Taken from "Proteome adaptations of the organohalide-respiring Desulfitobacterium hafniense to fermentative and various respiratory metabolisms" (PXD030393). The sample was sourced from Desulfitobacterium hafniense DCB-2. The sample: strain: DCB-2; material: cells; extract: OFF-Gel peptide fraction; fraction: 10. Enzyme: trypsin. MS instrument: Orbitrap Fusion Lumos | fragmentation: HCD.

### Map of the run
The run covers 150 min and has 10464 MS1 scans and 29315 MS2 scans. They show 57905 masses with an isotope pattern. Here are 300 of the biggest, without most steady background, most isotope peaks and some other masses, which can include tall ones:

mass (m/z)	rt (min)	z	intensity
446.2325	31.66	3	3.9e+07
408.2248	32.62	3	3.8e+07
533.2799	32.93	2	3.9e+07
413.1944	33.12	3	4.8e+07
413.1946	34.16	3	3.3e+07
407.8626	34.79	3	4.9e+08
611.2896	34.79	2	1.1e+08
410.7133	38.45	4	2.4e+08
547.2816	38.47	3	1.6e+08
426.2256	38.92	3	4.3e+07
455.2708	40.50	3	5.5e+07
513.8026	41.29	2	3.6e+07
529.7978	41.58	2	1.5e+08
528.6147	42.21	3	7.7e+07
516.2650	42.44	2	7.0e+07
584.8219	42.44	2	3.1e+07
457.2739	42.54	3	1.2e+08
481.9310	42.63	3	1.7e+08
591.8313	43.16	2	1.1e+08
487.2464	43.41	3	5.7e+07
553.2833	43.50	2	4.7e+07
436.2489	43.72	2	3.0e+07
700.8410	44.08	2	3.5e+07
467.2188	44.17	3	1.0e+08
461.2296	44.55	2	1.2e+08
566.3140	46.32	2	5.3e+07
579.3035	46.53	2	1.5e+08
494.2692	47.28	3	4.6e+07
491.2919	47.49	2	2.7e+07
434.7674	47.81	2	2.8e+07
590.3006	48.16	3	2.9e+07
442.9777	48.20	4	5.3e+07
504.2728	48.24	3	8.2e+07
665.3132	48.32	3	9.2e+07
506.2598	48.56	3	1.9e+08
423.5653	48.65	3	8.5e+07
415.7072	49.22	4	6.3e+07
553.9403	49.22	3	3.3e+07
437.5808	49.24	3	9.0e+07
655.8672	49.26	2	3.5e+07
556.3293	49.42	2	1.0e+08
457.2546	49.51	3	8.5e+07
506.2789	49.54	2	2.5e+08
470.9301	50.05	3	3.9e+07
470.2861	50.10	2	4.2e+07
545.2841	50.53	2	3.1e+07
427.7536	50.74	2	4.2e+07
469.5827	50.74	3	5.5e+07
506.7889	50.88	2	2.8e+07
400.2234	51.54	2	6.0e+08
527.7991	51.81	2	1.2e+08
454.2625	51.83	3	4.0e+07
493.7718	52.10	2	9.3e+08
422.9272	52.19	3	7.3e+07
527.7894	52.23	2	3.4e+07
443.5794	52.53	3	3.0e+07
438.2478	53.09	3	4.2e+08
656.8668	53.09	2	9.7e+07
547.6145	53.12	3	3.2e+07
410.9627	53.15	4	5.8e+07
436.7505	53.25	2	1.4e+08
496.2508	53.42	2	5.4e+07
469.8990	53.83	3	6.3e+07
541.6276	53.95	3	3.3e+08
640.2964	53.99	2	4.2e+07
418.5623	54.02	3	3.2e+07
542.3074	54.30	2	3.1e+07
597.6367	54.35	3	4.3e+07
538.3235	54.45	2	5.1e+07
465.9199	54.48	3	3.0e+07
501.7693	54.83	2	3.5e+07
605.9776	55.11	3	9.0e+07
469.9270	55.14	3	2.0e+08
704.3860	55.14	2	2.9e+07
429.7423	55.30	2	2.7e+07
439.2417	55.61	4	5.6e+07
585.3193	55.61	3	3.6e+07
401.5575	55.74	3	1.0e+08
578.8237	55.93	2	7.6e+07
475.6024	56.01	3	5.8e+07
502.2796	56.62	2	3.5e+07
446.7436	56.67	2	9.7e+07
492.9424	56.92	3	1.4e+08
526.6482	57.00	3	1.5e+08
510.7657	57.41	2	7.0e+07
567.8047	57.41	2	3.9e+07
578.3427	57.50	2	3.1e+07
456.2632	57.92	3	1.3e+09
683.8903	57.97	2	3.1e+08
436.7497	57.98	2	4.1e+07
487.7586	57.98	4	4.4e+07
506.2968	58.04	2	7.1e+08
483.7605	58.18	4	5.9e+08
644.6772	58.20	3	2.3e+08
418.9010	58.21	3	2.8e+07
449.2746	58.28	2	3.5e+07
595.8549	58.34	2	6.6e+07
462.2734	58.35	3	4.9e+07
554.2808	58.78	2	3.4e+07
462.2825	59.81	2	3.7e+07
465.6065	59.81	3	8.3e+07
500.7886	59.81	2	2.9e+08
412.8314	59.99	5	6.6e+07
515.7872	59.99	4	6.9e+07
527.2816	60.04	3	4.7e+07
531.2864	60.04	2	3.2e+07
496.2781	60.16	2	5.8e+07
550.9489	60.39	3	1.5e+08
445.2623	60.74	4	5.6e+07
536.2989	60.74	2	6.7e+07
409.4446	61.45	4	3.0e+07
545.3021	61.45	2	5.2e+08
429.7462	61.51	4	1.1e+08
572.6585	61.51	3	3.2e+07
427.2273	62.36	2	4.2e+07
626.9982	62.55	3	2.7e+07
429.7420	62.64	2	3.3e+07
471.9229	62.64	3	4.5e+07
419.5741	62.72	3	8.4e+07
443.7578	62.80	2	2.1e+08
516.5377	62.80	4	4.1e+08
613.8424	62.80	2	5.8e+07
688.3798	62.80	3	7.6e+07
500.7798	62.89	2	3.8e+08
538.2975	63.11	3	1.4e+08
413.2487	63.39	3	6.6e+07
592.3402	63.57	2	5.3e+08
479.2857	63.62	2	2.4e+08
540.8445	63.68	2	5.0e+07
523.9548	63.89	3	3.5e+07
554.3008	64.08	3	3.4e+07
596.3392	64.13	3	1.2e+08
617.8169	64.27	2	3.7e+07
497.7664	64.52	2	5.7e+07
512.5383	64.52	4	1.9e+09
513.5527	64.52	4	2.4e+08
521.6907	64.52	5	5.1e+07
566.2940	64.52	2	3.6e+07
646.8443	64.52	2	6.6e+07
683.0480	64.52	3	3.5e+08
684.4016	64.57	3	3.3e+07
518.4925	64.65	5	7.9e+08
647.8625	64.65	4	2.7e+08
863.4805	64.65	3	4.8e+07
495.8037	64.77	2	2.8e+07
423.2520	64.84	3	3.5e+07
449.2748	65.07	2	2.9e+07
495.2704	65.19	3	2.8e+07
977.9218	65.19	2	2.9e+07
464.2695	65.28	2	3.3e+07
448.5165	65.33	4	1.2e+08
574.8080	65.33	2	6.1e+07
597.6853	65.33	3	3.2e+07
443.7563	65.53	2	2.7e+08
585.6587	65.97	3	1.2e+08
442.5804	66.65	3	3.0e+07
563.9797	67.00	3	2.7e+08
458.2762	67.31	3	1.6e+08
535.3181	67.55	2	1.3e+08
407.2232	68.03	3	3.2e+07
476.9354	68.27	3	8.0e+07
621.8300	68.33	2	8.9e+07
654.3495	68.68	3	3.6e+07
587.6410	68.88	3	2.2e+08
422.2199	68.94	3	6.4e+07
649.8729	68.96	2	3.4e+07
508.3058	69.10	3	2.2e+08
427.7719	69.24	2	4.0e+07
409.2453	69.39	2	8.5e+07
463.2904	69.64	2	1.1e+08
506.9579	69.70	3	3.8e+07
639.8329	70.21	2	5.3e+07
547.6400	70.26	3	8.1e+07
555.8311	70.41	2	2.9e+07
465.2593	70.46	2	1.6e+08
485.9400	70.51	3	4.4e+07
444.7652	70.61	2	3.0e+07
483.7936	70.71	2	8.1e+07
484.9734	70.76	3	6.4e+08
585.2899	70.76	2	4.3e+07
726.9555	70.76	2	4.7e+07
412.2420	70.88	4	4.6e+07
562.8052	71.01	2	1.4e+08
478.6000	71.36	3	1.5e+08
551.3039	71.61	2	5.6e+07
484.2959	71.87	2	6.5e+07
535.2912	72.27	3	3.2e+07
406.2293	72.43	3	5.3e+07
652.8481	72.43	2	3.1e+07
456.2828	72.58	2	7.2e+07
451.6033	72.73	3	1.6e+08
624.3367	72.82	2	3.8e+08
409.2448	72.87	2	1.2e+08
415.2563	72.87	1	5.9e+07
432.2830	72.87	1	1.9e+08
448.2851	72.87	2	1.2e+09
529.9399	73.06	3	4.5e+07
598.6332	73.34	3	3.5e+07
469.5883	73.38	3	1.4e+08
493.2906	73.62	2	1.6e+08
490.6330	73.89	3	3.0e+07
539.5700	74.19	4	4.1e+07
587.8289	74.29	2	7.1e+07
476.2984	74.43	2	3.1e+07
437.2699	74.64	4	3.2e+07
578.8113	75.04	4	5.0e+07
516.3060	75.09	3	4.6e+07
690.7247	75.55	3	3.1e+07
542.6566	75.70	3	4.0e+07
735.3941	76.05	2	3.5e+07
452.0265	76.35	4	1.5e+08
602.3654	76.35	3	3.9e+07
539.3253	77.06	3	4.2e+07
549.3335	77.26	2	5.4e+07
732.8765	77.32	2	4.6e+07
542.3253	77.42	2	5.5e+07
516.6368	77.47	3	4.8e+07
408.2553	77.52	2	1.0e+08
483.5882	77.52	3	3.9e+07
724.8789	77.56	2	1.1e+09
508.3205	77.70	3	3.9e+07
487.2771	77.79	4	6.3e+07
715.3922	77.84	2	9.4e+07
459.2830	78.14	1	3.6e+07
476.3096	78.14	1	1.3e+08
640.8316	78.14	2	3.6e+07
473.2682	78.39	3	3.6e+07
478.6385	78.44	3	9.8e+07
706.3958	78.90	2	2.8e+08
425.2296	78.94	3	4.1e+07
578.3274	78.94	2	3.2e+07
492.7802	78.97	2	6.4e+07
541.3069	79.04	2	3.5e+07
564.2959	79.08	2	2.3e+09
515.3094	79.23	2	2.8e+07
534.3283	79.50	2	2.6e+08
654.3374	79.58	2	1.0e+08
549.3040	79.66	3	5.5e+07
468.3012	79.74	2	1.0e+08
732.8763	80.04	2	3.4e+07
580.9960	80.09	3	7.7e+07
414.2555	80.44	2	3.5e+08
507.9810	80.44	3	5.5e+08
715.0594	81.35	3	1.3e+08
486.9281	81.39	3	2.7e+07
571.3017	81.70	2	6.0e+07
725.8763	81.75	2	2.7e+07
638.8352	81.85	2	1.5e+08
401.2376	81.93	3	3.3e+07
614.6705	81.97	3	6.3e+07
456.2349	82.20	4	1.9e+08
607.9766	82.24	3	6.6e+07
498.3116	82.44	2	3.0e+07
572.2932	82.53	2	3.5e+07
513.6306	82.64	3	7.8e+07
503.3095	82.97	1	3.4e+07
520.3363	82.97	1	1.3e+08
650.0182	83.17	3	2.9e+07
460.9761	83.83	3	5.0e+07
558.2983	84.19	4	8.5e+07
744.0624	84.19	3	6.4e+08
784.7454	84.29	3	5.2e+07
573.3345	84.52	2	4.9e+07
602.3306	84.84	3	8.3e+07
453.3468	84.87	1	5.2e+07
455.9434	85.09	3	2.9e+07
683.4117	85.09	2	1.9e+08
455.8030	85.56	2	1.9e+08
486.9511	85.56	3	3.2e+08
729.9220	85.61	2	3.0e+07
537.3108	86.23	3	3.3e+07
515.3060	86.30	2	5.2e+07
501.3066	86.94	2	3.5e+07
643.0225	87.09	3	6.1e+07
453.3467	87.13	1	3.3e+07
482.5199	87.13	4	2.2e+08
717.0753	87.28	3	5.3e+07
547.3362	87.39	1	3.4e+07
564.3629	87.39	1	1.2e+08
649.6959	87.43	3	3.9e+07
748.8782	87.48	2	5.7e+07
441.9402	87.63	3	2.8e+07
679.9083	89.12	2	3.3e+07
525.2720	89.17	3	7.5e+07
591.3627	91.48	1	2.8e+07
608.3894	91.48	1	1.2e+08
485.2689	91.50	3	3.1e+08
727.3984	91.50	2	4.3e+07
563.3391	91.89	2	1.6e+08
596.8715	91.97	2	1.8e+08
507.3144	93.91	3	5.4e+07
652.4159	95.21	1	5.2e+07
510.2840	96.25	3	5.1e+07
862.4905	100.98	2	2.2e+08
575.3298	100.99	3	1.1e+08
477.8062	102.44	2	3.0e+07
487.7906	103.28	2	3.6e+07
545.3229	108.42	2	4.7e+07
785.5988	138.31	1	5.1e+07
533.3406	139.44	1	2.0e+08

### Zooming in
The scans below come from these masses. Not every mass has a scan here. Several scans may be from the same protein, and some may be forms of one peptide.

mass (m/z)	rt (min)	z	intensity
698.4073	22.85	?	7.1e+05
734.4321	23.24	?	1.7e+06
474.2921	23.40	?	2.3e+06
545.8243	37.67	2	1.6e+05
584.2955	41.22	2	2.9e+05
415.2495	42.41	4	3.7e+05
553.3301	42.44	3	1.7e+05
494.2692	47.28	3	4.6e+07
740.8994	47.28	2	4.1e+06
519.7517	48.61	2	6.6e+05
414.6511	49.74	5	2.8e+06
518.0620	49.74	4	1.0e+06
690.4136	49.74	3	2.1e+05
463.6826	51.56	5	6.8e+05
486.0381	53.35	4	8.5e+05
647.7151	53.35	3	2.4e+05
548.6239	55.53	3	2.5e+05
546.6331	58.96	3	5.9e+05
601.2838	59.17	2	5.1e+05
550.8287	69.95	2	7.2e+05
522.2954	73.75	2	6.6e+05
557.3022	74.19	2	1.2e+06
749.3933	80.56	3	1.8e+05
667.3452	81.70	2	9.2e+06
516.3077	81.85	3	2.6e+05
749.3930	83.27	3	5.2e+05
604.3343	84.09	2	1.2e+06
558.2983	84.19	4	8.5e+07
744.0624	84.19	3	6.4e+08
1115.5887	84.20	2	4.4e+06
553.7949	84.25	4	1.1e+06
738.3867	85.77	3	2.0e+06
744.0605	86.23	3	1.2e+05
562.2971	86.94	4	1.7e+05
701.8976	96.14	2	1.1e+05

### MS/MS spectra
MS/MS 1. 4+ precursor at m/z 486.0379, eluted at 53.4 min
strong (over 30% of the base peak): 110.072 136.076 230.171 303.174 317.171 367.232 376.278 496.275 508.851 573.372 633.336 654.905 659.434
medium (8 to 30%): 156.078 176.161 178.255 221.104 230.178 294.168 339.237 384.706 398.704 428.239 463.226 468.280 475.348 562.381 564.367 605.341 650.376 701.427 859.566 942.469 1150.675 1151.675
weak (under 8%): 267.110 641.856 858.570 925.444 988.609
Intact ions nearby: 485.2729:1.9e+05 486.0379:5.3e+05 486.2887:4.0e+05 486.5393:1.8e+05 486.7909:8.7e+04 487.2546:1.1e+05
Candidate: (+229.16)-HEHYEK(+229.16)PSVK(+229.16) [firm]
Source protein: Small ribosomal subunit protein bS21 (rpsU, B8FUM7)
Annotated peaks: [(110.07, "immonium H"), (136.08, "immonium Y"), (230.17, "cleaved tag"), (267.11, "internal EH"), (317.17, "b3++"), (339.24, "a1"), (367.23, "b1"), (376.28, "y1"), (398.70, "b4++"), (428.24, "b6+++"), (463.23, "b5++"), (468.28, "a2"), (475.35, "y2"), (496.28, "b2"), (508.85, "y5++"), (562.38, "y3"), (564.37, "y6-H2O++"), (573.37, "y6++"), (605.34, "a3"), (633.34, "b3"), (641.86, "b6++"), (650.38, "internal YEK(+229.16)"), (654.91, "y7++"), (659.43, "y4"), (925.44, "b5")]

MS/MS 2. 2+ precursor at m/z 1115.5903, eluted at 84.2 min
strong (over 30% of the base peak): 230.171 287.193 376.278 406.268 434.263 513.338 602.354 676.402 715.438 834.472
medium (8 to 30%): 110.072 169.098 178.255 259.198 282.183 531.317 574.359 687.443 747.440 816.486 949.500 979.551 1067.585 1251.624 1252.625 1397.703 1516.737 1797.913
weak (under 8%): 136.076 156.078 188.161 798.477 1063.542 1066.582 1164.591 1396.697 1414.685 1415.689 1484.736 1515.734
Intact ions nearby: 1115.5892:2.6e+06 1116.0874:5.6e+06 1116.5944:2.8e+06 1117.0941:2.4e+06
Candidate: (+229.16)-GFPAITYSTNDSAYHK(+229.16) [firm]
Source protein: Extracellular solute-binding protein family 5 (Dhaf_3016, B8FZX8)
Annotated peaks: [(110.07, "immonium H"), (136.08, "immonium Y"), (169.10, "internal PA"), (230.17, "cleaved tag"), (259.20, "a1"), (282.18, "internal PAI"), (287.19, "b1"), (376.28, "y1"), (406.27, "a2"), (434.26, "b2"), (513.34, "y2"), (531.32, "b3"), (574.36, "a4"), (602.35, "b4"), (676.40, "y3"), (687.44, "a5"), (715.44, "b5"), (747.44, "y4"), (798.48, "b6-H2O"), (816.49, "b6"), (834.47, "y5"), (949.50, "y6"), (979.55, "b7"), (1063.54, "y7"), (1066.58, "b8"), (1067.59, "b8 M+1"), (1164.59, "y8"), (1251.62, "y9"), (1252.63, "y9 M+1"), (1396.70, "b11"), (1414.69, "y10"), (1415.69, "y10 M+1"), (1515.73, "y11")]

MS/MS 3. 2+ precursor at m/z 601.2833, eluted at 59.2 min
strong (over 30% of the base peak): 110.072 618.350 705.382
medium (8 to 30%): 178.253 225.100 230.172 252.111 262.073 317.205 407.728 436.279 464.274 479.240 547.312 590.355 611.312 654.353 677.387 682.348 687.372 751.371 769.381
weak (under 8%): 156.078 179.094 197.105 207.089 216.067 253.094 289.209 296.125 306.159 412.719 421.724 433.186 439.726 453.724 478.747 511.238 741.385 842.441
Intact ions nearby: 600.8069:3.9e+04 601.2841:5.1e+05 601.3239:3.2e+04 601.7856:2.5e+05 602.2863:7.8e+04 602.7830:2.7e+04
Candidate: (+229.16)-SFM(+15.99)ASHNY [firm]
Source protein: protein-glutamate O-methyltransferase (Dhaf_4203, B8FTW8)
Annotated peaks: [(110.07, "immonium H"), (197.11, "internal SH-CO"), (207.09, "internal SH-H2O"), (225.10, "internal SH"), (230.17, "cleaved tag"), (252.11, "internal HN"), (289.21, "a1"), (296.13, "y2"), (317.21, "b1"), (433.19, "y3"), (436.28, "a2"), (453.72, "b6++"), (464.27, "b2"), (547.31, "b3-CH4SO"), (611.31, "b3"), (618.35, "b4-CH4SO"), (654.35, "a4"), (682.35, "b4"), (705.38, "b5-CH4SO"), (741.39, "a5"), (751.37, "b5-H2O"), (769.38, "b5"), (842.44, "b6-CH4SO")]

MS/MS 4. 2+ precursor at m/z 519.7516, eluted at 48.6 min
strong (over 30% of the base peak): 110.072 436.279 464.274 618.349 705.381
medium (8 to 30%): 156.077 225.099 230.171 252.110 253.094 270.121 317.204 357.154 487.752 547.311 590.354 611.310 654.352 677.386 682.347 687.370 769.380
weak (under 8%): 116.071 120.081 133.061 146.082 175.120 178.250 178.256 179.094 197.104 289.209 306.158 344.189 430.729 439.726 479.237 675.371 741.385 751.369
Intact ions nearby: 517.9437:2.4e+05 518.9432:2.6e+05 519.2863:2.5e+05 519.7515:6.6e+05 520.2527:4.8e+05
Compared with scan 3, this peptide measures about 163.06 Da lighter. Recurring here: scan 3's b1, b2, b3, b4 and b5. Moved by the same mass: scan 3's y2 to 133.06 (y1 here), y3 to 270.12 (y2 here).
Candidate: (+229.16)-SFM(+15.99)ASHN [firm]
Source protein: protein-glutamate O-methyltransferase (Dhaf_4203, B8FTW8)
Annotated peaks: [(110.07, "immonium H"), (120.08, "immonium F"), (133.06, "y1"), (197.10, "internal SH-CO"), (225.10, "internal SH"), (230.17, "cleaved tag"), (252.11, "y2-H2O"), (253.09, "y2-NH3"), (270.12, "y2"), (289.21, "a1"), (317.20, "b1"), (357.15, "y3"), (436.28, "a2"), (464.27, "b2"), (487.75, "parent-CH4SO++"), (547.31, "b3-CH4SO"), (611.31, "b3"), (618.35, "b4-CH4SO"), (654.35, "a4"), (682.35, "b4"), (705.38, "b5-CH4SO"), (741.39, "a5"), (751.37, "b5-H2O"), (769.38, "b5")]

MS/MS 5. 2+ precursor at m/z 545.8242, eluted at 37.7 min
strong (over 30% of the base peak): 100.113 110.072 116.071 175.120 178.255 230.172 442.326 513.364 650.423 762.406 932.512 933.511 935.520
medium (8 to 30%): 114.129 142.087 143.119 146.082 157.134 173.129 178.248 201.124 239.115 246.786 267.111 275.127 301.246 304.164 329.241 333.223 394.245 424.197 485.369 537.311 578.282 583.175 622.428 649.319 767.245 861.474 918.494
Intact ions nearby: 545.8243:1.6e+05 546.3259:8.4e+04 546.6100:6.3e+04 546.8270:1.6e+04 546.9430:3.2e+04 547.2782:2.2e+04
Candidate: (+229.16)-VLAHHER [firm]
Source protein: Diguanylate cyclase and metal dependent phosphohydrolase (Dhaf_2264, B8FST4)
Annotated peaks: [(110.07, "immonium H"), (175.12, "y1"), (230.17, "cleaved tag"), (239.12, "internal HE-CO"), (267.11, "internal HE"), (275.13, "internal HH"), (301.25, "a1"), (304.16, "y2"), (329.24, "b1"), (394.25, "b5++"), (424.20, "y3-NH3"), (442.33, "b2"), (485.37, "a3"), (513.36, "b3"), (537.31, "parent-NH3++"), (578.28, "y4"), (622.43, "a4"), (649.32, "y5"), (650.42, "b4"), (762.41, "y6")]

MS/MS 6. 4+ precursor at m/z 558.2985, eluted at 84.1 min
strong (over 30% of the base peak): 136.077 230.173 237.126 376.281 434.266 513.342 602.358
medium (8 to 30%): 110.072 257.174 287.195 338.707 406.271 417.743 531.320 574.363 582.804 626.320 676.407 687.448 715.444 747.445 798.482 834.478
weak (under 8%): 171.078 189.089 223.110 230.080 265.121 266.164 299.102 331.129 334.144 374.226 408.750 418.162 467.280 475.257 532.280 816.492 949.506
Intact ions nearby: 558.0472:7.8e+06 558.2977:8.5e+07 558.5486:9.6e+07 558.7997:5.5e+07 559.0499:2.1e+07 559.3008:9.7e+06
Same neutral mass as scan 2, in a different charge state and at about the same time. Shared peaks include scan 2's b5, b6, y1, y2, y3, y4, y5 and y6.
Candidate: (+229.16)-GFPAITYSTNDSAYHK(+229.16) [firm]
Source protein: Extracellular solute-binding protein family 5 (Dhaf_3016, B8FZX8)
Annotated peaks: [(110.07, "immonium H"), (136.08, "immonium Y"), (171.08, "internal ST-H2O"), (189.09, "internal ST"), (230.08, "internal ND"), (230.17, "cleaved tag"), (237.13, "internal TY-CO"), (257.17, "y2++"), (265.12, "internal TY"), (287.20, "b1"), (331.13, "internal TND"), (338.71, "y3++"), (374.23, "y4++"), (376.28, "y1"), (406.27, "a2"), (417.74, "y5++"), (418.16, "internal STND"), (434.27, "b2"), (475.26, "y6++"), (513.34, "y2"), (531.32, "b3"), (532.28, "y7++"), (574.36, "a4"), (582.80, "y8++"), (602.36, "b4"), (626.32, "y9++"), (676.41, "y3"), (687.45, "a5"), (715.44, "b5"), (747.45, "y4"), (798.48, "b6-H2O"), (816.49, "b6"), (834.48, "y5"), (949.51, "y6")]

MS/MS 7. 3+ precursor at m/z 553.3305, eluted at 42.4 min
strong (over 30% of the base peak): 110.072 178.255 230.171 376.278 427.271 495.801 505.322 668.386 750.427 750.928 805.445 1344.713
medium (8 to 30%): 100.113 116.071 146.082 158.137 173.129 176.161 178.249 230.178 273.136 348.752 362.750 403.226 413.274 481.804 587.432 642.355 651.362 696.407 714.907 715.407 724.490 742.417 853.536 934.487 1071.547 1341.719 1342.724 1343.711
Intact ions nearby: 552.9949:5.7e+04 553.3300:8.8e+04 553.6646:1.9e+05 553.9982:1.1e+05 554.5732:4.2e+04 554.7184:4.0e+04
Candidate: (+229.16)-K(+229.16)HEHYEK(+229.16) [firm]
Source protein: Small ribosomal subunit protein bS21 (rpsU, B8FUM7)
Annotated peaks: [(110.07, "immonium H"), (230.17, "cleaved tag"), (362.75, "b2++"), (376.28, "y1"), (403.23, "y4++"), (427.27, "b3++"), (495.80, "b4++"), (505.32, "y2"), (587.43, "b1"), (651.36, "y3-NH3"), (668.39, "y3"), (724.49, "b2"), (805.45, "y4"), (853.54, "b3"), (934.49, "y5"), (1071.55, "y6")]

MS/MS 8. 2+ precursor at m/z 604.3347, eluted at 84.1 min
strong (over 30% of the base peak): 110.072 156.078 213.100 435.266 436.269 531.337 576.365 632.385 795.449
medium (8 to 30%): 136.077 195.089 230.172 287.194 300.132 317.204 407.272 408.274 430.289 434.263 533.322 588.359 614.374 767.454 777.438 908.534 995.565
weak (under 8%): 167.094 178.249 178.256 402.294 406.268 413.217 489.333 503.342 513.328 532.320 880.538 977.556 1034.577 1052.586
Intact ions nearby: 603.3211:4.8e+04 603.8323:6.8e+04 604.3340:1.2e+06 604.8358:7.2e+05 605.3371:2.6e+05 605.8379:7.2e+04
Candidate: (+229.16)-SLTTYLSGH [firm]
Source protein: Flagellar motor switch protein FliM (Dhaf_4143, B8FTQ9)
Annotated peaks: [(110.07, "immonium H"), (136.08, "immonium Y"), (156.08, "y1"), (195.09, "y2-H2O"), (213.10, "y2"), (230.17, "cleaved tag"), (300.13, "y3"), (317.20, "b1"), (402.29, "a2"), (413.22, "y4"), (430.29, "b2"), (503.34, "a3"), (513.33, "b3-H2O"), (531.34, "b3"), (614.37, "b4-H2O"), (632.39, "b4"), (767.45, "a5"), (777.44, "b5-H2O"), (795.45, "b5"), (880.54, "a6"), (908.53, "b6"), (977.56, "b7-H2O"), (995.57, "b7"), (1034.58, "b8-H2O"), (1052.59, "b8")]

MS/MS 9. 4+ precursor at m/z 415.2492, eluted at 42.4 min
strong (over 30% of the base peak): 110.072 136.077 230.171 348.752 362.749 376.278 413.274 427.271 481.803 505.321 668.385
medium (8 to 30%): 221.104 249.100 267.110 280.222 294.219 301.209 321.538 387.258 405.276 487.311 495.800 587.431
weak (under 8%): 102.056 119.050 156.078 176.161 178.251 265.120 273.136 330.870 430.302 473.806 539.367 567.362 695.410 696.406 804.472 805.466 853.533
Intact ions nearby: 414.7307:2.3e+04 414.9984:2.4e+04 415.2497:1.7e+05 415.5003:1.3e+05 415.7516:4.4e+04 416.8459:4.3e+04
Same neutral mass as scan 7, in a different charge state and at about the same time. The peaks in common include that scan's b1, b2++, b3, b3++, b4++, y1, y2 and y3.
Candidate: (+229.16)-K(+229.16)HEHYEK(+229.16) [firm]
Source protein: Small ribosomal subunit protein bS21 (rpsU, B8FUM7)
Annotated peaks: [(102.06, "immonium E"), (110.07, "immonium H"), (136.08, "immonium Y"), (230.17, "cleaved tag"), (249.10, "internal HE-H2O"), (267.11, "internal HE"), (294.22, "b1++"), (330.87, "b4+++"), (362.75, "b2++"), (376.28, "y1"), (427.27, "b3++"), (487.31, "y2-H2O"), (495.80, "b4++"), (505.32, "y2"), (587.43, "b1"), (668.39, "y3"), (853.53, "b3")]

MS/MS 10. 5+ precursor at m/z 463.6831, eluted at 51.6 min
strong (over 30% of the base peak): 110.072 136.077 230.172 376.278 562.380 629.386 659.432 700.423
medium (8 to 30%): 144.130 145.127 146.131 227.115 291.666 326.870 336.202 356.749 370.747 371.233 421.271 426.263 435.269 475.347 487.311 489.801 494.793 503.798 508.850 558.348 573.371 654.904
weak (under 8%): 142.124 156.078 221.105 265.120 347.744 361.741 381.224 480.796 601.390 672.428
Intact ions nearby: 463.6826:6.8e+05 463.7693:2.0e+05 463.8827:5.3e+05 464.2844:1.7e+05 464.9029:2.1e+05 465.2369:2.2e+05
Against scan 1, this peptide measures about 373.26 Da heavier. Recurring here: that scan's y1, y2, y3, y4, y5++, y6++ and y7++. Shifted by that mass, divided by the ion's charge: scan 1's b3++ to 503.80 (b4++ here).
Candidate: (+229.16)-K(+229.16)H(+15.99)EHYEK(+229.16)PSVK(+229.16) [good]
Source protein: Small ribosomal subunit protein bS21 (rpsU, B8FUM7)
Annotated peaks: [(110.07, "immonium H"), (136.08, "immonium Y"), (230.17, "cleaved tag"), (336.20, "b4+++"), (361.74, "b2-H2O++"), (370.75, "b2++"), (376.28, "y1"), (426.26, "b3-H2O++"), (435.27, "b3++"), (475.35, "y2"), (487.31, "internal EK(+229.16)"), (494.79, "b4-H2O++"), (503.80, "b4++"), (508.85, "y5++"), (562.38, "y3"), (573.37, "y6++"), (654.90, "y7++"), (659.43, "y4")]

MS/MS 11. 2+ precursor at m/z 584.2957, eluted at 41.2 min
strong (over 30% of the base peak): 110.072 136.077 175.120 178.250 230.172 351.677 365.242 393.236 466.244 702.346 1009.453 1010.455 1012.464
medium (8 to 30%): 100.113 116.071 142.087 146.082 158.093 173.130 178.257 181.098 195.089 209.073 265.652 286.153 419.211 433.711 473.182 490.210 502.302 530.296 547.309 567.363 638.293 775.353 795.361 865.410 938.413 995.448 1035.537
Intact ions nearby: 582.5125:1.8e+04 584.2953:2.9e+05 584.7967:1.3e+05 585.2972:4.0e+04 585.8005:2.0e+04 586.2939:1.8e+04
Candidate: (+229.16)-YHGDYQR [good]
Source protein: Cobyric acid synthase (cobQ, B8G242)
Annotated peaks: [(110.07, "immonium H"), (136.08, "immonium Y"), (158.09, "y1-NH3"), (175.12, "y1"), (195.09, "internal HG"), (230.17, "cleaved tag"), (286.15, "y2-NH3"), (351.68, "b4++"), (365.24, "a1"), (393.24, "b1"), (466.24, "y3"), (473.18, "internal HGDY"), (502.30, "a2"), (530.30, "b2"), (638.29, "y5"), (702.35, "b4"), (775.35, "y6"), (865.41, "b5")]

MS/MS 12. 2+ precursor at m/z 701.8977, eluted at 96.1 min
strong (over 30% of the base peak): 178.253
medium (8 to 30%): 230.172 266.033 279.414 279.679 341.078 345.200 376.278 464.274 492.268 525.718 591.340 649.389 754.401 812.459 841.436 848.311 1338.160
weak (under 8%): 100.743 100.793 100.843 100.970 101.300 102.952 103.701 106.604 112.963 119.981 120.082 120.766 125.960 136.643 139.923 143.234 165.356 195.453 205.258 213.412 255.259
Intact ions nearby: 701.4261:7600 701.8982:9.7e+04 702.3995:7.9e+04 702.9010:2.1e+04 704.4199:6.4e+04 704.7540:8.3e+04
Candidate: (+229.16)-DFVYSWK(+229.16) [firm]
Source protein: Extracellular solute-binding protein family 5 (Dhaf_3016, B8FZX8)
Annotated peaks: [(120.08, "immonium F"), (230.17, "cleaved tag"), (345.20, "b1"), (376.28, "y1"), (464.27, "a2"), (492.27, "b2"), (591.34, "b3"), (649.39, "y3"), (754.40, "b4"), (812.46, "y4"), (841.44, "b5")]

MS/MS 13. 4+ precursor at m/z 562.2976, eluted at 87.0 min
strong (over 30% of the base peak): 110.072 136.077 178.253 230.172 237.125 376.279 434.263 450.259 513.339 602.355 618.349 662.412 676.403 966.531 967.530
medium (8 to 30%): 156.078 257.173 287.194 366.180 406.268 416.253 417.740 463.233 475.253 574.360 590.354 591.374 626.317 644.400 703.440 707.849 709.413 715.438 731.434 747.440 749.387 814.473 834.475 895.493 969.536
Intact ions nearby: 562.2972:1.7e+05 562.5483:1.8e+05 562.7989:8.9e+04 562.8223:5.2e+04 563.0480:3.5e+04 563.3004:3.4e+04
Relative to scan 2, the neutral mass is about 16.00 Da heavier. Recurring here: that scan's b1, b2, y1, y2, y3, y4 and y5. Shifted by that mass: that scan's b4 to 618.35, b5 to 731.43.
Candidate: (+229.16)-GFP(+15.99)AITYSTNDSAYHK(+229.16) [fair]
Source protein: Extracellular solute-binding protein family 5 (Dhaf_3016, B8FZX8), if the peptide is right
Annotated peaks: [(110.07, "immonium H"), (136.08, "immonium Y"), (230.17, "cleaved tag"), (257.17, "y2++"), (287.19, "b1"), (376.28, "y1"), (406.27, "a2"), (416.25, "b2-H2O"), (417.74, "y5++"), (434.26, "b2"), (475.25, "y6++"), (513.34, "y2"), (590.35, "a4"), (618.35, "b4"), (626.32, "y9++"), (676.40, "y3"), (703.44, "a5"), (707.85, "y10++"), (731.43, "b5"), (747.44, "y4"), (814.47, "b6-H2O"), (834.48, "y5")]

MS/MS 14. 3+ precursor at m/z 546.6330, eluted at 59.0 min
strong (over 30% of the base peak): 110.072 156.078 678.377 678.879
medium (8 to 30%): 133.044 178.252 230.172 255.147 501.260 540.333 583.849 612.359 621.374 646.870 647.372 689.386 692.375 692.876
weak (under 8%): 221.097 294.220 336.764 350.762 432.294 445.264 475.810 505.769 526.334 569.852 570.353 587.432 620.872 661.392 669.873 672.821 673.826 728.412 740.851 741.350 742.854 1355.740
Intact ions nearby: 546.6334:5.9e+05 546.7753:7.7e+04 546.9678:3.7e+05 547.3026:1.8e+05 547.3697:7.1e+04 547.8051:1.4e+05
Candidate: (+229.16)-K(+229.16)IYSESGC(+57.02)VH [firm]
Source protein: Diguanylate cyclase and metal dependent phosphohydrolase (Dhaf_2264, B8FST4)
Annotated peaks: [(110.07, "immonium H"), (133.04, "immonium C(cam)"), (156.08, "y1"), (230.17, "cleaved tag"), (255.15, "y2"), (294.22, "b1++"), (350.76, "b2++"), (432.29, "b3++"), (475.81, "b4++"), (540.33, "b5++"), (583.85, "b6++"), (587.43, "b1"), (612.36, "b7++"), (692.38, "b8++"), (692.88, "b8++ M+1")]

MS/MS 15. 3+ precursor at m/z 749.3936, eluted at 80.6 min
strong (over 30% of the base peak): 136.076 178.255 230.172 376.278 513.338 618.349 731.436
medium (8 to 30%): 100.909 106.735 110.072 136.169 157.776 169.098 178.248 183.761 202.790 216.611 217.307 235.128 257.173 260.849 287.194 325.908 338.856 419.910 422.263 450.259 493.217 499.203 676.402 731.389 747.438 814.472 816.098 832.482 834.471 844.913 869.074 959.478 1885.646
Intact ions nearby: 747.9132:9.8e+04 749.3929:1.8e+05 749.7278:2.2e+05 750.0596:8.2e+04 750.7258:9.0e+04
Candidate: (+229.16)-GFP(+15.99)AITYSTNDSAYHK(+229.16) [speculative]
Source protein: Extracellular solute-binding protein family 5 (Dhaf_3016, B8FZX8), if the peptide is right
Annotated peaks: [(110.07, "immonium H"), (136.08, "immonium Y"), (230.17, "cleaved tag"), (257.17, "y2++"), (287.19, "b1"), (376.28, "y1"), (513.34, "y2"), (618.35, "b4"), (676.40, "y3"), (731.44, "b5"), (747.44, "y4"), (814.47, "b6-H2O"), (832.48, "b6"), (834.47, "y5")]

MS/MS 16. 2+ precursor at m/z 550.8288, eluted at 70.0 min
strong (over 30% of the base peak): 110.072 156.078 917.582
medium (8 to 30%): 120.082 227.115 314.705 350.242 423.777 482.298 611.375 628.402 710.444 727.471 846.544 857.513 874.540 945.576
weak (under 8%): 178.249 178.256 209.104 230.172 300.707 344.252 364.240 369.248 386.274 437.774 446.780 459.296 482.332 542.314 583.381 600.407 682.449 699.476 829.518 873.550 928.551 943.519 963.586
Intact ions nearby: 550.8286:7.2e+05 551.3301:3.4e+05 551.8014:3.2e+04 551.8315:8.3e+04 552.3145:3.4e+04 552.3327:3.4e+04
Candidate: (+229.16)-RLEVFAH [firm]
Source protein: Dihydropteroate synthase DHPS (Dhaf_1108, B8FZU4)
Annotated peaks: [(110.07, "immonium H"), (120.08, "immonium F"), (156.08, "y1"), (209.10, "y2-H2O"), (227.12, "y2"), (230.17, "cleaved tag"), (364.24, "b4++"), (386.27, "b1"), (437.77, "b5++"), (482.33, "b2-NH3"), (542.31, "parent-NH3++"), (600.41, "a3"), (611.38, "b3-NH3"), (628.40, "b3"), (699.48, "a4"), (710.44, "b4-NH3"), (727.47, "b4"), (846.54, "a5"), (857.51, "b5-NH3"), (874.54, "b5"), (917.58, "a6"), (928.55, "b6-NH3"), (945.58, "b6")]

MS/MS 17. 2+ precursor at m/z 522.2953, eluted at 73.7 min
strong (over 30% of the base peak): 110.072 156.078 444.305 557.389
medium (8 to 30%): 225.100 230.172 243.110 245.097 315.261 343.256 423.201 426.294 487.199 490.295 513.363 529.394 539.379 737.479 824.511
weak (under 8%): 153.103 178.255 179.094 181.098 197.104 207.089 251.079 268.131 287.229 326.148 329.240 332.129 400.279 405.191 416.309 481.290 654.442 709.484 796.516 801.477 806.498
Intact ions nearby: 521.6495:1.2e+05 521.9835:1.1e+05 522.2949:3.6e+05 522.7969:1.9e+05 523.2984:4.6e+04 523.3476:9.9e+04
Candidate: (+229.16)-ITIPM(+15.99)SH [firm]
Source protein: tRNA/rRNA methyltransferase (SpoU) (Dhaf_0218, B8FZK3)
Annotated peaks: [(110.07, "immonium H"), (156.08, "y1"), (225.10, "y2-H2O"), (230.17, "cleaved tag"), (243.11, "y2"), (245.10, "internal PM(+15.99)"), (315.26, "a1"), (326.15, "y3-CH4SO"), (332.13, "internal PM(+15.99)S"), (343.26, "b1"), (416.31, "a2"), (423.20, "y4-CH4SO"), (426.29, "b2-H2O"), (444.31, "b2"), (487.20, "y4"), (490.30, "parent-CH4SO++"), (529.39, "a3"), (539.38, "b3-H2O"), (557.39, "b3"), (654.44, "b4"), (737.48, "b5-CH4SO"), (801.48, "b5"), (824.51, "b6-CH4SO")]

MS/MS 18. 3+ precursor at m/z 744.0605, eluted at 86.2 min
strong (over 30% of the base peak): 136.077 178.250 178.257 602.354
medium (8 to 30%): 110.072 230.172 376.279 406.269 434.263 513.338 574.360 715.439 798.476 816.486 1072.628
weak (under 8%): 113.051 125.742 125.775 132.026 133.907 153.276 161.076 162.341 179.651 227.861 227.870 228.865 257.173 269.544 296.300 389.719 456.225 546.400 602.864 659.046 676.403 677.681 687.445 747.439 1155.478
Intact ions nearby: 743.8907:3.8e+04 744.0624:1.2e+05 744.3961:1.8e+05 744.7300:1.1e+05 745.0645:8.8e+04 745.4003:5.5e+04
The same neutral mass as scan 6, in a different charge state, but 2 min later. Recurring here: that scan's b4, b5, b6, y1, y2, y2++, y3 and y4.
Candidate: (+229.16)-GFPAITYSTNDSAYHK(+229.16) [firm]
Source protein: Extracellular solute-binding protein family 5 (Dhaf_3016, B8FZX8)
Annotated peaks: [(110.07, "immonium H"), (136.08, "immonium Y"), (230.17, "cleaved tag"), (257.17, "y2++"), (376.28, "y1"), (406.27, "a2"), (434.26, "b2"), (513.34, "y2"), (574.36, "a4"), (602.35, "b4"), (676.40, "y3"), (687.45, "a5"), (715.44, "b5"), (747.44, "y4"), (798.48, "b6-H2O"), (816.49, "b6")]

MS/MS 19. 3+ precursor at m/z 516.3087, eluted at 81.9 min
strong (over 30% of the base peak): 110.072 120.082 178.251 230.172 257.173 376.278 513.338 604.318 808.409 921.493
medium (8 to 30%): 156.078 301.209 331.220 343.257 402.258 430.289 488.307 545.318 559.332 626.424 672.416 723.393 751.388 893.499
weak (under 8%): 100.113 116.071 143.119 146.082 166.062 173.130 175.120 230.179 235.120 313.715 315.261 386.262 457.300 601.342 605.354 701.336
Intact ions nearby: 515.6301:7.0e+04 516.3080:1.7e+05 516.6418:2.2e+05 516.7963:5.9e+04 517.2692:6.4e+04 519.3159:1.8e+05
Candidate: no confident match

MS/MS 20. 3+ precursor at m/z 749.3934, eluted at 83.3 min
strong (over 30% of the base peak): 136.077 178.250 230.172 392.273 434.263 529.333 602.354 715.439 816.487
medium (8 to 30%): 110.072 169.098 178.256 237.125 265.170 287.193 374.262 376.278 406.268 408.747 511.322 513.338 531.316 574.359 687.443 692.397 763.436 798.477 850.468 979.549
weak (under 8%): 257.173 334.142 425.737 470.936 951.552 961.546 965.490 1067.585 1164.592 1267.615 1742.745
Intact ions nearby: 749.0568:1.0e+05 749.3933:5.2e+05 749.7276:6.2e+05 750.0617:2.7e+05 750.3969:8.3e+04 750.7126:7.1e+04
Relative to scan 2, this peptide measures about 15.99 Da heavier. The peaks in common include scan 2's b1, b2, b3, b4, b5, b6, b7 and y1. Shifted by that mass: scan 2's y2 to 529.33, y3 to 692.40, y4 to 763.44, y5 to 850.47, y6 to 965.49.
Candidate: (+229.16)-GFPAITYSTNDSAYH(+15.99)K(+229.16) [fair]
Source protein: Extracellular solute-binding protein family 5 (Dhaf_3016, B8FZX8), if the peptide is right
Annotated peaks: [(110.07, "immonium H"), (136.08, "immonium Y"), (169.10, "internal PA"), (230.17, "cleaved tag"), (265.17, "y2++"), (287.19, "b1"), (376.28, "y1"), (406.27, "a2"), (425.74, "y5++"), (434.26, "b2"), (511.32, "y2-H2O"), (529.33, "y2"), (531.32, "b3"), (574.36, "a4"), (602.35, "b4"), (687.44, "a5"), (692.40, "y3"), (715.44, "b5"), (763.44, "y4"), (798.48, "b6-H2O"), (816.49, "b6"), (850.47, "y5"), (951.55, "a7"), (961.55, "b7-H2O"), (965.49, "y6"), (979.55, "b7"), (1267.62, "y9")]

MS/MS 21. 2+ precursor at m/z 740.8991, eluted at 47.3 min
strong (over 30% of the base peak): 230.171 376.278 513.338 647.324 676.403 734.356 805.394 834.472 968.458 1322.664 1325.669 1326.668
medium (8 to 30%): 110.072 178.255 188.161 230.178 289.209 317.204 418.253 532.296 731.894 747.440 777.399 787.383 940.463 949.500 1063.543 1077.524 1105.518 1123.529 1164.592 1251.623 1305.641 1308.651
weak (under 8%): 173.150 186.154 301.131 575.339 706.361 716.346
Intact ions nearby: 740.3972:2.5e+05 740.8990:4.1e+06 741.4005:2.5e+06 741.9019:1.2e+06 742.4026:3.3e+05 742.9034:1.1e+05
Compared with scan 18, this peptide measures about 749.38 Da lighter. Recurring here: that scan's y1, y2, y3 and y4.
Candidate: (+229.16)-STNDSAYHK(+229.16) [firm]
Source protein: Extracellular solute-binding protein family 5 (Dhaf_3016, B8FZX8)
Annotated peaks: [(110.07, "immonium H"), (230.17, "cleaved tag"), (289.21, "a1"), (301.13, "internal YH"), (317.20, "b1"), (376.28, "y1"), (418.25, "b2"), (513.34, "y2"), (532.30, "b3"), (647.32, "b4"), (676.40, "y3"), (706.36, "a5"), (716.35, "b5-H2O"), (731.89, "parent-H2O++"), (734.36, "b5"), (747.44, "y4"), (777.40, "a6"), (787.38, "b6-H2O"), (805.39, "b6"), (834.47, "y5"), (940.46, "a7"), (949.50, "y6"), (968.46, "b7"), (1063.54, "y7"), (1077.52, "a8"), (1105.52, "b8"), (1164.59, "y8")]

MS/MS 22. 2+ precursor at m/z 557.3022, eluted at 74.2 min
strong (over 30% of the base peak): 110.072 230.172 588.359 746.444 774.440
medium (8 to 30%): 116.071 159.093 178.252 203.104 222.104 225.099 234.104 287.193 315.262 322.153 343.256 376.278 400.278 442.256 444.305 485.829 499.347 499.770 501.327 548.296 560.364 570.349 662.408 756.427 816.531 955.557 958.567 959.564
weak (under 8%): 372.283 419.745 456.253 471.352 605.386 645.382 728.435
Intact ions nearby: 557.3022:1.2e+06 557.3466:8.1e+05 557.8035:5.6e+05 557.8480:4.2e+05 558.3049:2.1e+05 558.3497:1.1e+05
Candidate: (+229.16)-ITGSWHSP [firm]
Source protein: Extracellular solute-binding protein family 5 (Dhaf_3016, B8FZX8)
Annotated peaks: [(110.07, "immonium H"), (116.07, "y1"), (159.09, "immonium W"), (203.10, "y2"), (225.10, "internal HS"), (230.17, "cleaved tag"), (315.26, "a1"), (322.15, "y3-H2O"), (343.26, "b1"), (444.31, "b2"), (456.25, "b6++"), (499.77, "b7++"), (501.33, "b3"), (548.30, "parent-H2O++"), (560.36, "a4"), (570.35, "b4-H2O"), (588.36, "b4"), (746.44, "a5"), (756.43, "b5-H2O"), (774.44, "b5")]

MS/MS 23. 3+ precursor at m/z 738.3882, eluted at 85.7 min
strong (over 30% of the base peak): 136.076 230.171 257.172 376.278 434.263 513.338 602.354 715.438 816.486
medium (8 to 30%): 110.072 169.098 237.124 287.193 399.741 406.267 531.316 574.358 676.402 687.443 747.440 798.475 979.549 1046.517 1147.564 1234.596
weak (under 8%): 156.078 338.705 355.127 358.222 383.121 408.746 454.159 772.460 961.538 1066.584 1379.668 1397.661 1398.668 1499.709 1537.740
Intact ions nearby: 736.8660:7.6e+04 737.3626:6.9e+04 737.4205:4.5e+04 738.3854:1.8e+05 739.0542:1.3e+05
Compared with scan 18, the neutral mass is about 17.02 Da lighter. Shared peaks include that scan's b4, b5, b6, y1, y2, y2++, y3 and y4.
Candidate: (+229.16)-GFPAITYSTN(-17.03)DSAYHK(+229.16) [fair]
Source protein: Extracellular solute-binding protein family 5 (Dhaf_3016, B8FZX8), if the peptide is right
Annotated peaks: [(110.07, "immonium H"), (136.08, "immonium Y"), (169.10, "internal PA"), (230.17, "cleaved tag"), (257.17, "y2++"), (287.19, "b1"), (338.71, "y3++"), (376.28, "y1"), (406.27, "a2"), (434.26, "b2"), (513.34, "y2"), (531.32, "b3"), (574.36, "a4"), (602.35, "b4"), (676.40, "y3"), (687.44, "a5"), (715.44, "b5"), (747.44, "y4"), (798.48, "b6-H2O"), (816.49, "b6"), (961.54, "b7-H2O"), (979.55, "b7"), (1046.52, "y7"), (1066.58, "b8"), (1147.56, "y8"), (1234.60, "y9"), (1379.67, "b11"), (1397.66, "y10"), (1398.67, "y10 M+1"), (1537.74, "b13")]

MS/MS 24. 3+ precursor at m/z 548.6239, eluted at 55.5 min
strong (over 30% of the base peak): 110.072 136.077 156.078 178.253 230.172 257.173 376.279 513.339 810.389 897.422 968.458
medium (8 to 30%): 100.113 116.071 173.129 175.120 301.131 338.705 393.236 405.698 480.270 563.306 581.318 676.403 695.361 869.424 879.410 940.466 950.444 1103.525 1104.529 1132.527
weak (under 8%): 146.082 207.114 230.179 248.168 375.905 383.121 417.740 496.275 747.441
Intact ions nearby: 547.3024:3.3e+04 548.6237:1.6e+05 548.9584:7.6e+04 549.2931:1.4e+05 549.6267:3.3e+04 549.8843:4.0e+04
Compared with scan 21, this peptide measures about 163.07 Da heavier. Shared peaks include that scan's y1, y2, y3 and y4. Moved by the same mass: scan 21's b1 to 480.27 (b2 here), b2 to 581.32 (b3 here), b3 to 695.36 (b4 here), b4 to 810.39 (b5 here), b5 to 897.42 (b6 here).
Candidate: (+229.16)-YSTNDSAYHK(+229.16) [firm]
Source protein: Extracellular solute-binding protein family 5 (Dhaf_3016, B8FZX8)
Annotated peaks: [(110.07, "immonium H"), (136.08, "immonium Y"), (230.17, "cleaved tag"), (257.17, "y2++"), (301.13, "internal YH"), (338.71, "y3++"), (376.28, "y1"), (393.24, "b1"), (417.74, "y5++"), (480.27, "b2"), (513.34, "y2"), (563.31, "b3-H2O"), (581.32, "b3"), (676.40, "y3"), (695.36, "b4"), (747.44, "y4"), (810.39, "b5"), (869.42, "a6"), (879.41, "b6-H2O"), (897.42, "b6"), (940.47, "a7"), (950.44, "b7-H2O"), (968.46, "b7")]

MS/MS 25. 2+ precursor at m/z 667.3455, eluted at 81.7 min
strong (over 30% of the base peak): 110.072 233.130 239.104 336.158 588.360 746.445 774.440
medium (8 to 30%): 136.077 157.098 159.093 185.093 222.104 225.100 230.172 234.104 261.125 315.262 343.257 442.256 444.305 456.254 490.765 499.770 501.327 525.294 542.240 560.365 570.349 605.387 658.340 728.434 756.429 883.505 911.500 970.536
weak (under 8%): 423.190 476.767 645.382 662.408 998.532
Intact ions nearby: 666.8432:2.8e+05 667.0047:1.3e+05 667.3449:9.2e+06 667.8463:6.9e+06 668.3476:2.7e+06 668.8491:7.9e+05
Relative to scan 22, the neutral mass is about 220.09 Da heavier. The peaks in common include that scan's b1, b2, b3, b4, b5, b6++ and b7++. Moved by the same mass: scan 22's y1 to 336.16 (y3 here), y2 to 423.19 (y4 here).
Candidate: (+229.16)-ITGSWHSPYG [firm]
Source protein: Extracellular solute-binding protein family 5 (Dhaf_3016, B8FZX8)
Annotated peaks: [(110.07, "immonium H"), (136.08, "immonium Y"), (157.10, "internal SP-CO"), (159.09, "immonium W"), (185.09, "internal SP"), (225.10, "internal HS"), (230.17, "cleaved tag"), (233.13, "internal PY-CO"), (239.10, "y2"), (261.13, "internal PY"), (315.26, "a1"), (336.16, "y3"), (343.26, "b1"), (423.19, "y4"), (444.31, "b2"), (456.25, "b6++"), (490.77, "b7-H2O++"), (499.77, "b7++"), (501.33, "b3"), (542.24, "y5-H2O"), (560.37, "a4"), (570.35, "b4-H2O"), (588.36, "b4"), (658.34, "parent-H2O++"), (746.45, "a5"), (756.43, "b5-H2O"), (774.44, "b5"), (883.51, "a6"), (911.50, "b6"), (970.54, "a7"), (998.53, "b7")]

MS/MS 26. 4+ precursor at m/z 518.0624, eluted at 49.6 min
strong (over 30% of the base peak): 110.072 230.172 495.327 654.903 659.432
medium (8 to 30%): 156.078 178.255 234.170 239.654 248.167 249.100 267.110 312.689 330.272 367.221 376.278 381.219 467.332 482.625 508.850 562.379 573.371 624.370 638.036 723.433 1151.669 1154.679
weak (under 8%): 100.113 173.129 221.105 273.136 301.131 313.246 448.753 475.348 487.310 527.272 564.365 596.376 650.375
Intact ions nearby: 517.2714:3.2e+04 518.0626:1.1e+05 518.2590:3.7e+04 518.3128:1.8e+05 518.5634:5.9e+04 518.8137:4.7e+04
Relative to scan 1, this peptide measures about 128.10 Da heavier. Shared peaks include that scan's y1, y2, y3, y4, y5++, y6++ and y7++. Shifted by that mass, divided by the ion's charge: scan 1's b1 to 495.33 (b2 here), b2 to 624.37 (b3 here), b3++ to 381.22 (b4++ here), b5++ to 527.27 (b6++ here).
Candidate: K(+229.16)HEHYEK(+229.16)PSVK(+229.16) [good]
Source protein: Small ribosomal subunit protein bS21 (rpsU, B8FUM7)
Annotated peaks: [(110.07, "immonium H"), (230.17, "cleaved tag"), (239.65, "b2-NH3++"), (248.17, "b2++"), (249.10, "internal HE-H2O"), (267.11, "internal HE"), (273.14, "internal HY-CO"), (301.13, "internal HY"), (312.69, "b3++"), (330.27, "a1"), (376.28, "y1"), (381.22, "b4++"), (467.33, "a2"), (475.35, "y2"), (482.63, "y8+++"), (487.31, "internal EK(+229.16)"), (495.33, "b2"), (508.85, "y5++"), (527.27, "b6++"), (562.38, "y3"), (564.37, "y6-H2O++"), (573.37, "y6++"), (596.38, "a3"), (624.37, "b3"), (650.38, "internal YEK(+229.16)"), (654.90, "y7++"), (659.43, "y4"), (723.43, "y8++")]

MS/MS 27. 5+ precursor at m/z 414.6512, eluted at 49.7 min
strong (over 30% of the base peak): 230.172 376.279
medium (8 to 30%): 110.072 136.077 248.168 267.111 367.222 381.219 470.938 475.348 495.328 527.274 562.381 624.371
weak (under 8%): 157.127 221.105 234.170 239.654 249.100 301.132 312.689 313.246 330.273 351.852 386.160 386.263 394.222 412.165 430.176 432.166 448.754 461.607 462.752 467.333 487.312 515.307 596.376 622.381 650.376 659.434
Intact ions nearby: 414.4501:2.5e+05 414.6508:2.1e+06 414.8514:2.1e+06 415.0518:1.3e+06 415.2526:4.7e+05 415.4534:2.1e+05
Same neutral mass as scan 26, at another charge and at about the same time. Shared peaks include that scan's b3, b3++, b4++, b6++, y1, y2, y3 and y4.
Candidate: K(+229.16)HEHYEK(+229.16)PSVK(+229.16) [fair]; alternatively (+229.16)-KHEHYEK(+229.16)PSVK(+229.16) [speculative]
Source protein: Small ribosomal subunit protein bS21 (rpsU, B8FUM7)
Annotated peaks, assuming the first: [(110.07, "immonium H"), (136.08, "immonium Y"), (230.17, "cleaved tag"), (239.65, "b2-NH3++"), (248.17, "b2++"), (249.10, "internal HE-H2O"), (267.11, "internal HE"), (301.13, "internal HY"), (312.69, "b3++"), (330.27, "a1"), (351.85, "b6+++"), (376.28, "y1"), (381.22, "b4++"), (412.17, "internal EHY-H2O"), (430.18, "internal EHY"), (462.75, "b5++"), (467.33, "a2"), (470.94, "b7+++"), (475.35, "y2"), (487.31, "internal EK(+229.16)"), (495.33, "b2"), (527.27, "b6++"), (562.38, "y3"), (596.38, "a3"), (624.37, "b3"), (650.38, "internal YEK(+229.16)"), (659.43, "y4")]

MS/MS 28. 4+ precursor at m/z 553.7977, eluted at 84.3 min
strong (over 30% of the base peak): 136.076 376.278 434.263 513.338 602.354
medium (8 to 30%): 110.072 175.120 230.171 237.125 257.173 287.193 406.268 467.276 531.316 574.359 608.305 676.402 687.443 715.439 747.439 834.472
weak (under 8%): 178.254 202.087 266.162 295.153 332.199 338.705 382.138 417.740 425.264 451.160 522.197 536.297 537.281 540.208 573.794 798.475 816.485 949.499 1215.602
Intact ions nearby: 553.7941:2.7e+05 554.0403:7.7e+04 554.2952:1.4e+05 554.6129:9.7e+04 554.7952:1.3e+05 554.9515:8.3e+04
Compared with scan 18, the neutral mass is about 18.00 Da lighter. Recurring here: scan 18's b4, b5, b6, y1, y2, y2++, y3 and y4.
Candidate: (+229.16)-GFPAITYST(-18.01)NDSAYHK(+229.16) [fair]
Source protein: Extracellular solute-binding protein family 5 (Dhaf_3016, B8FZX8), if the peptide is right
Annotated peaks: [(110.07, "immonium H"), (136.08, "immonium Y"), (230.17, "cleaved tag"), (257.17, "y2++"), (287.19, "b1"), (338.71, "y3++"), (376.28, "y1"), (406.27, "a2"), (417.74, "y5++"), (434.26, "b2"), (513.34, "y2"), (531.32, "b3"), (573.79, "y8++"), (574.36, "a4"), (602.35, "b4"), (608.31, "y9-H2O++"), (676.40, "y3"), (687.44, "a5"), (715.44, "b5"), (747.44, "y4"), (798.48, "b6-H2O"), (816.49, "b6"), (834.47, "y5"), (949.50, "y6"), (1215.60, "y9-H2O")]

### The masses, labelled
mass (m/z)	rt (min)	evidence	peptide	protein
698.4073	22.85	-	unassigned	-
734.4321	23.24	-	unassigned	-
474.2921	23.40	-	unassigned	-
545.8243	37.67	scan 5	(+229.16)-VLAHHER	Diguanylate cyclase and metal dependent phosphohydrolase (B8FST4)
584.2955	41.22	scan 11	(+229.16)-YHGDYQR	cobQ
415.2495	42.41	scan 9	(+229.16)-K(+229.16)HEHYEK(+229.16)	rpsU
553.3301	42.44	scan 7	(+229.16)-K(+229.16)HEHYEK(+229.16)	rpsU
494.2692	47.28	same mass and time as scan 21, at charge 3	(+229.16)-STNDSAYHK(+229.16)	Extracellular solute-binding protein family 5 (B8FZX8)
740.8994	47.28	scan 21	(+229.16)-STNDSAYHK(+229.16)	Extracellular solute-binding protein family 5 (B8FZX8)
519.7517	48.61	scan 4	(+229.16)-SFM(+15.99)ASHN	protein-glutamate O-methyltransferase (B8FTW8)
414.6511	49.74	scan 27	K(+229.16)HEHYEK(+229.16)PSVK(+229.16) (site uncertain)	rpsU
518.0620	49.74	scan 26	K(+229.16)HEHYEK(+229.16)PSVK(+229.16)	rpsU
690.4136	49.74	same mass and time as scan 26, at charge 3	K(+229.16)HEHYEK(+229.16)PSVK(+229.16)	rpsU
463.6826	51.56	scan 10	(+229.16)-K(+229.16)H(+15.99)EHYEK(+229.16)PSVK(+229.16)	rpsU
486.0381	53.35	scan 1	(+229.16)-HEHYEK(+229.16)PSVK(+229.16)	rpsU
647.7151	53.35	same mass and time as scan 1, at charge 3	(+229.16)-HEHYEK(+229.16)PSVK(+229.16)	rpsU
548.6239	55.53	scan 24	(+229.16)-YSTNDSAYHK(+229.16)	Extracellular solute-binding protein family 5 (B8FZX8)
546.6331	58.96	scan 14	(+229.16)-K(+229.16)IYSESGC(+57.02)VH	Diguanylate cyclase and metal dependent phosphohydrolase (B8FST4)
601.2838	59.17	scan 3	(+229.16)-SFM(+15.99)ASHNY	protein-glutamate O-methyltransferase (B8FTW8)
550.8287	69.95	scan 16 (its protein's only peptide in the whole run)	(+229.16)-RLEVFAH	Dihydropteroate synthase DHPS (B8FZU4) (rests on one peptide)
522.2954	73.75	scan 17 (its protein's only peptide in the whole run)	(+229.16)-ITIPM(+15.99)SH	tRNA/rRNA methyltransferase (SpoU) (B8FZK3) (rests on one peptide)
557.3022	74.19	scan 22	(+229.16)-ITGSWHSP	Extracellular solute-binding protein family 5 (B8FZX8)
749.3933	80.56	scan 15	(+229.16)-GFP(+15.99)AITYSTNDSAYHK(+229.16) (only a guess)	Extracellular solute-binding protein family 5 (B8FZX8), if the peptide is right
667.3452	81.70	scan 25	(+229.16)-ITGSWHSPYG	Extracellular solute-binding protein family 5 (B8FZX8)
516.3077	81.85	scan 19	unassigned	-
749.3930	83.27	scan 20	(+229.16)-GFPAITYSTNDSAYH(+15.99)K(+229.16) (uncertain)	Extracellular solute-binding protein family 5 (B8FZX8), if the peptide is right
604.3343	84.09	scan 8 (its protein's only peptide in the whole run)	(+229.16)-SLTTYLSGH	Flagellar motor switch protein FliM (B8FTQ9) (rests on one peptide)
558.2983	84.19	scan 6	(+229.16)-GFPAITYSTNDSAYHK(+229.16)	Extracellular solute-binding protein family 5 (B8FZX8)
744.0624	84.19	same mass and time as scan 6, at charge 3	(+229.16)-GFPAITYSTNDSAYHK(+229.16)	Extracellular solute-binding protein family 5 (B8FZX8)
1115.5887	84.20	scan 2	(+229.16)-GFPAITYSTNDSAYHK(+229.16)	Extracellular solute-binding protein family 5 (B8FZX8)
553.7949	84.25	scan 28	(+229.16)-GFPAITYST(-18.01)NDSAYHK(+229.16) (uncertain)	Extracellular solute-binding protein family 5 (B8FZX8), if the peptide is right
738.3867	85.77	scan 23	(+229.16)-GFPAITYSTN(-17.03)DSAYHK(+229.16) (uncertain)	Extracellular solute-binding protein family 5 (B8FZX8), if the peptide is right
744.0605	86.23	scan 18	(+229.16)-GFPAITYSTNDSAYHK(+229.16)	Extracellular solute-binding protein family 5 (B8FZX8)
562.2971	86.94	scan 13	(+229.16)-GFP(+15.99)AITYSTNDSAYHK(+229.16) (uncertain)	Extracellular solute-binding protein family 5 (B8FZX8), if the peptide is right
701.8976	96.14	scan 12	(+229.16)-DFVYSWK(+229.16)	Extracellular solute-binding protein family 5 (B8FZX8)

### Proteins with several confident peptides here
- Scans 1, 7, 9, 10, 26 and 27: 3 peptides of Small ribosomal subunit protein bS21 (rpsU, B8FUM7). These scans cover residues 34-44 of its 58 residues.
- Scans 2, 6, 12, 18, 21, 22, 24 and 25: 6 peptides of Extracellular solute-binding protein family 5 (Dhaf_3016, B8FZX8). These scans cover residues 118-124, 388-403 and 525-534 of its 545 residues. Scans 13, 15, 20, 23 and 28 may belong here too.
- Scans 3 and 4: 2 peptides of protein-glutamate O-methyltransferase (Dhaf_4203, B8FTW8). These scans cover residues 38-45 of its 264 residues.
- Scans 5 and 14: 2 peptides of Diguanylate cyclase and metal dependent phosphohydrolase (Dhaf_2264, B8FST4). These scans cover residues 630-636 and 710-719 of its 719 residues.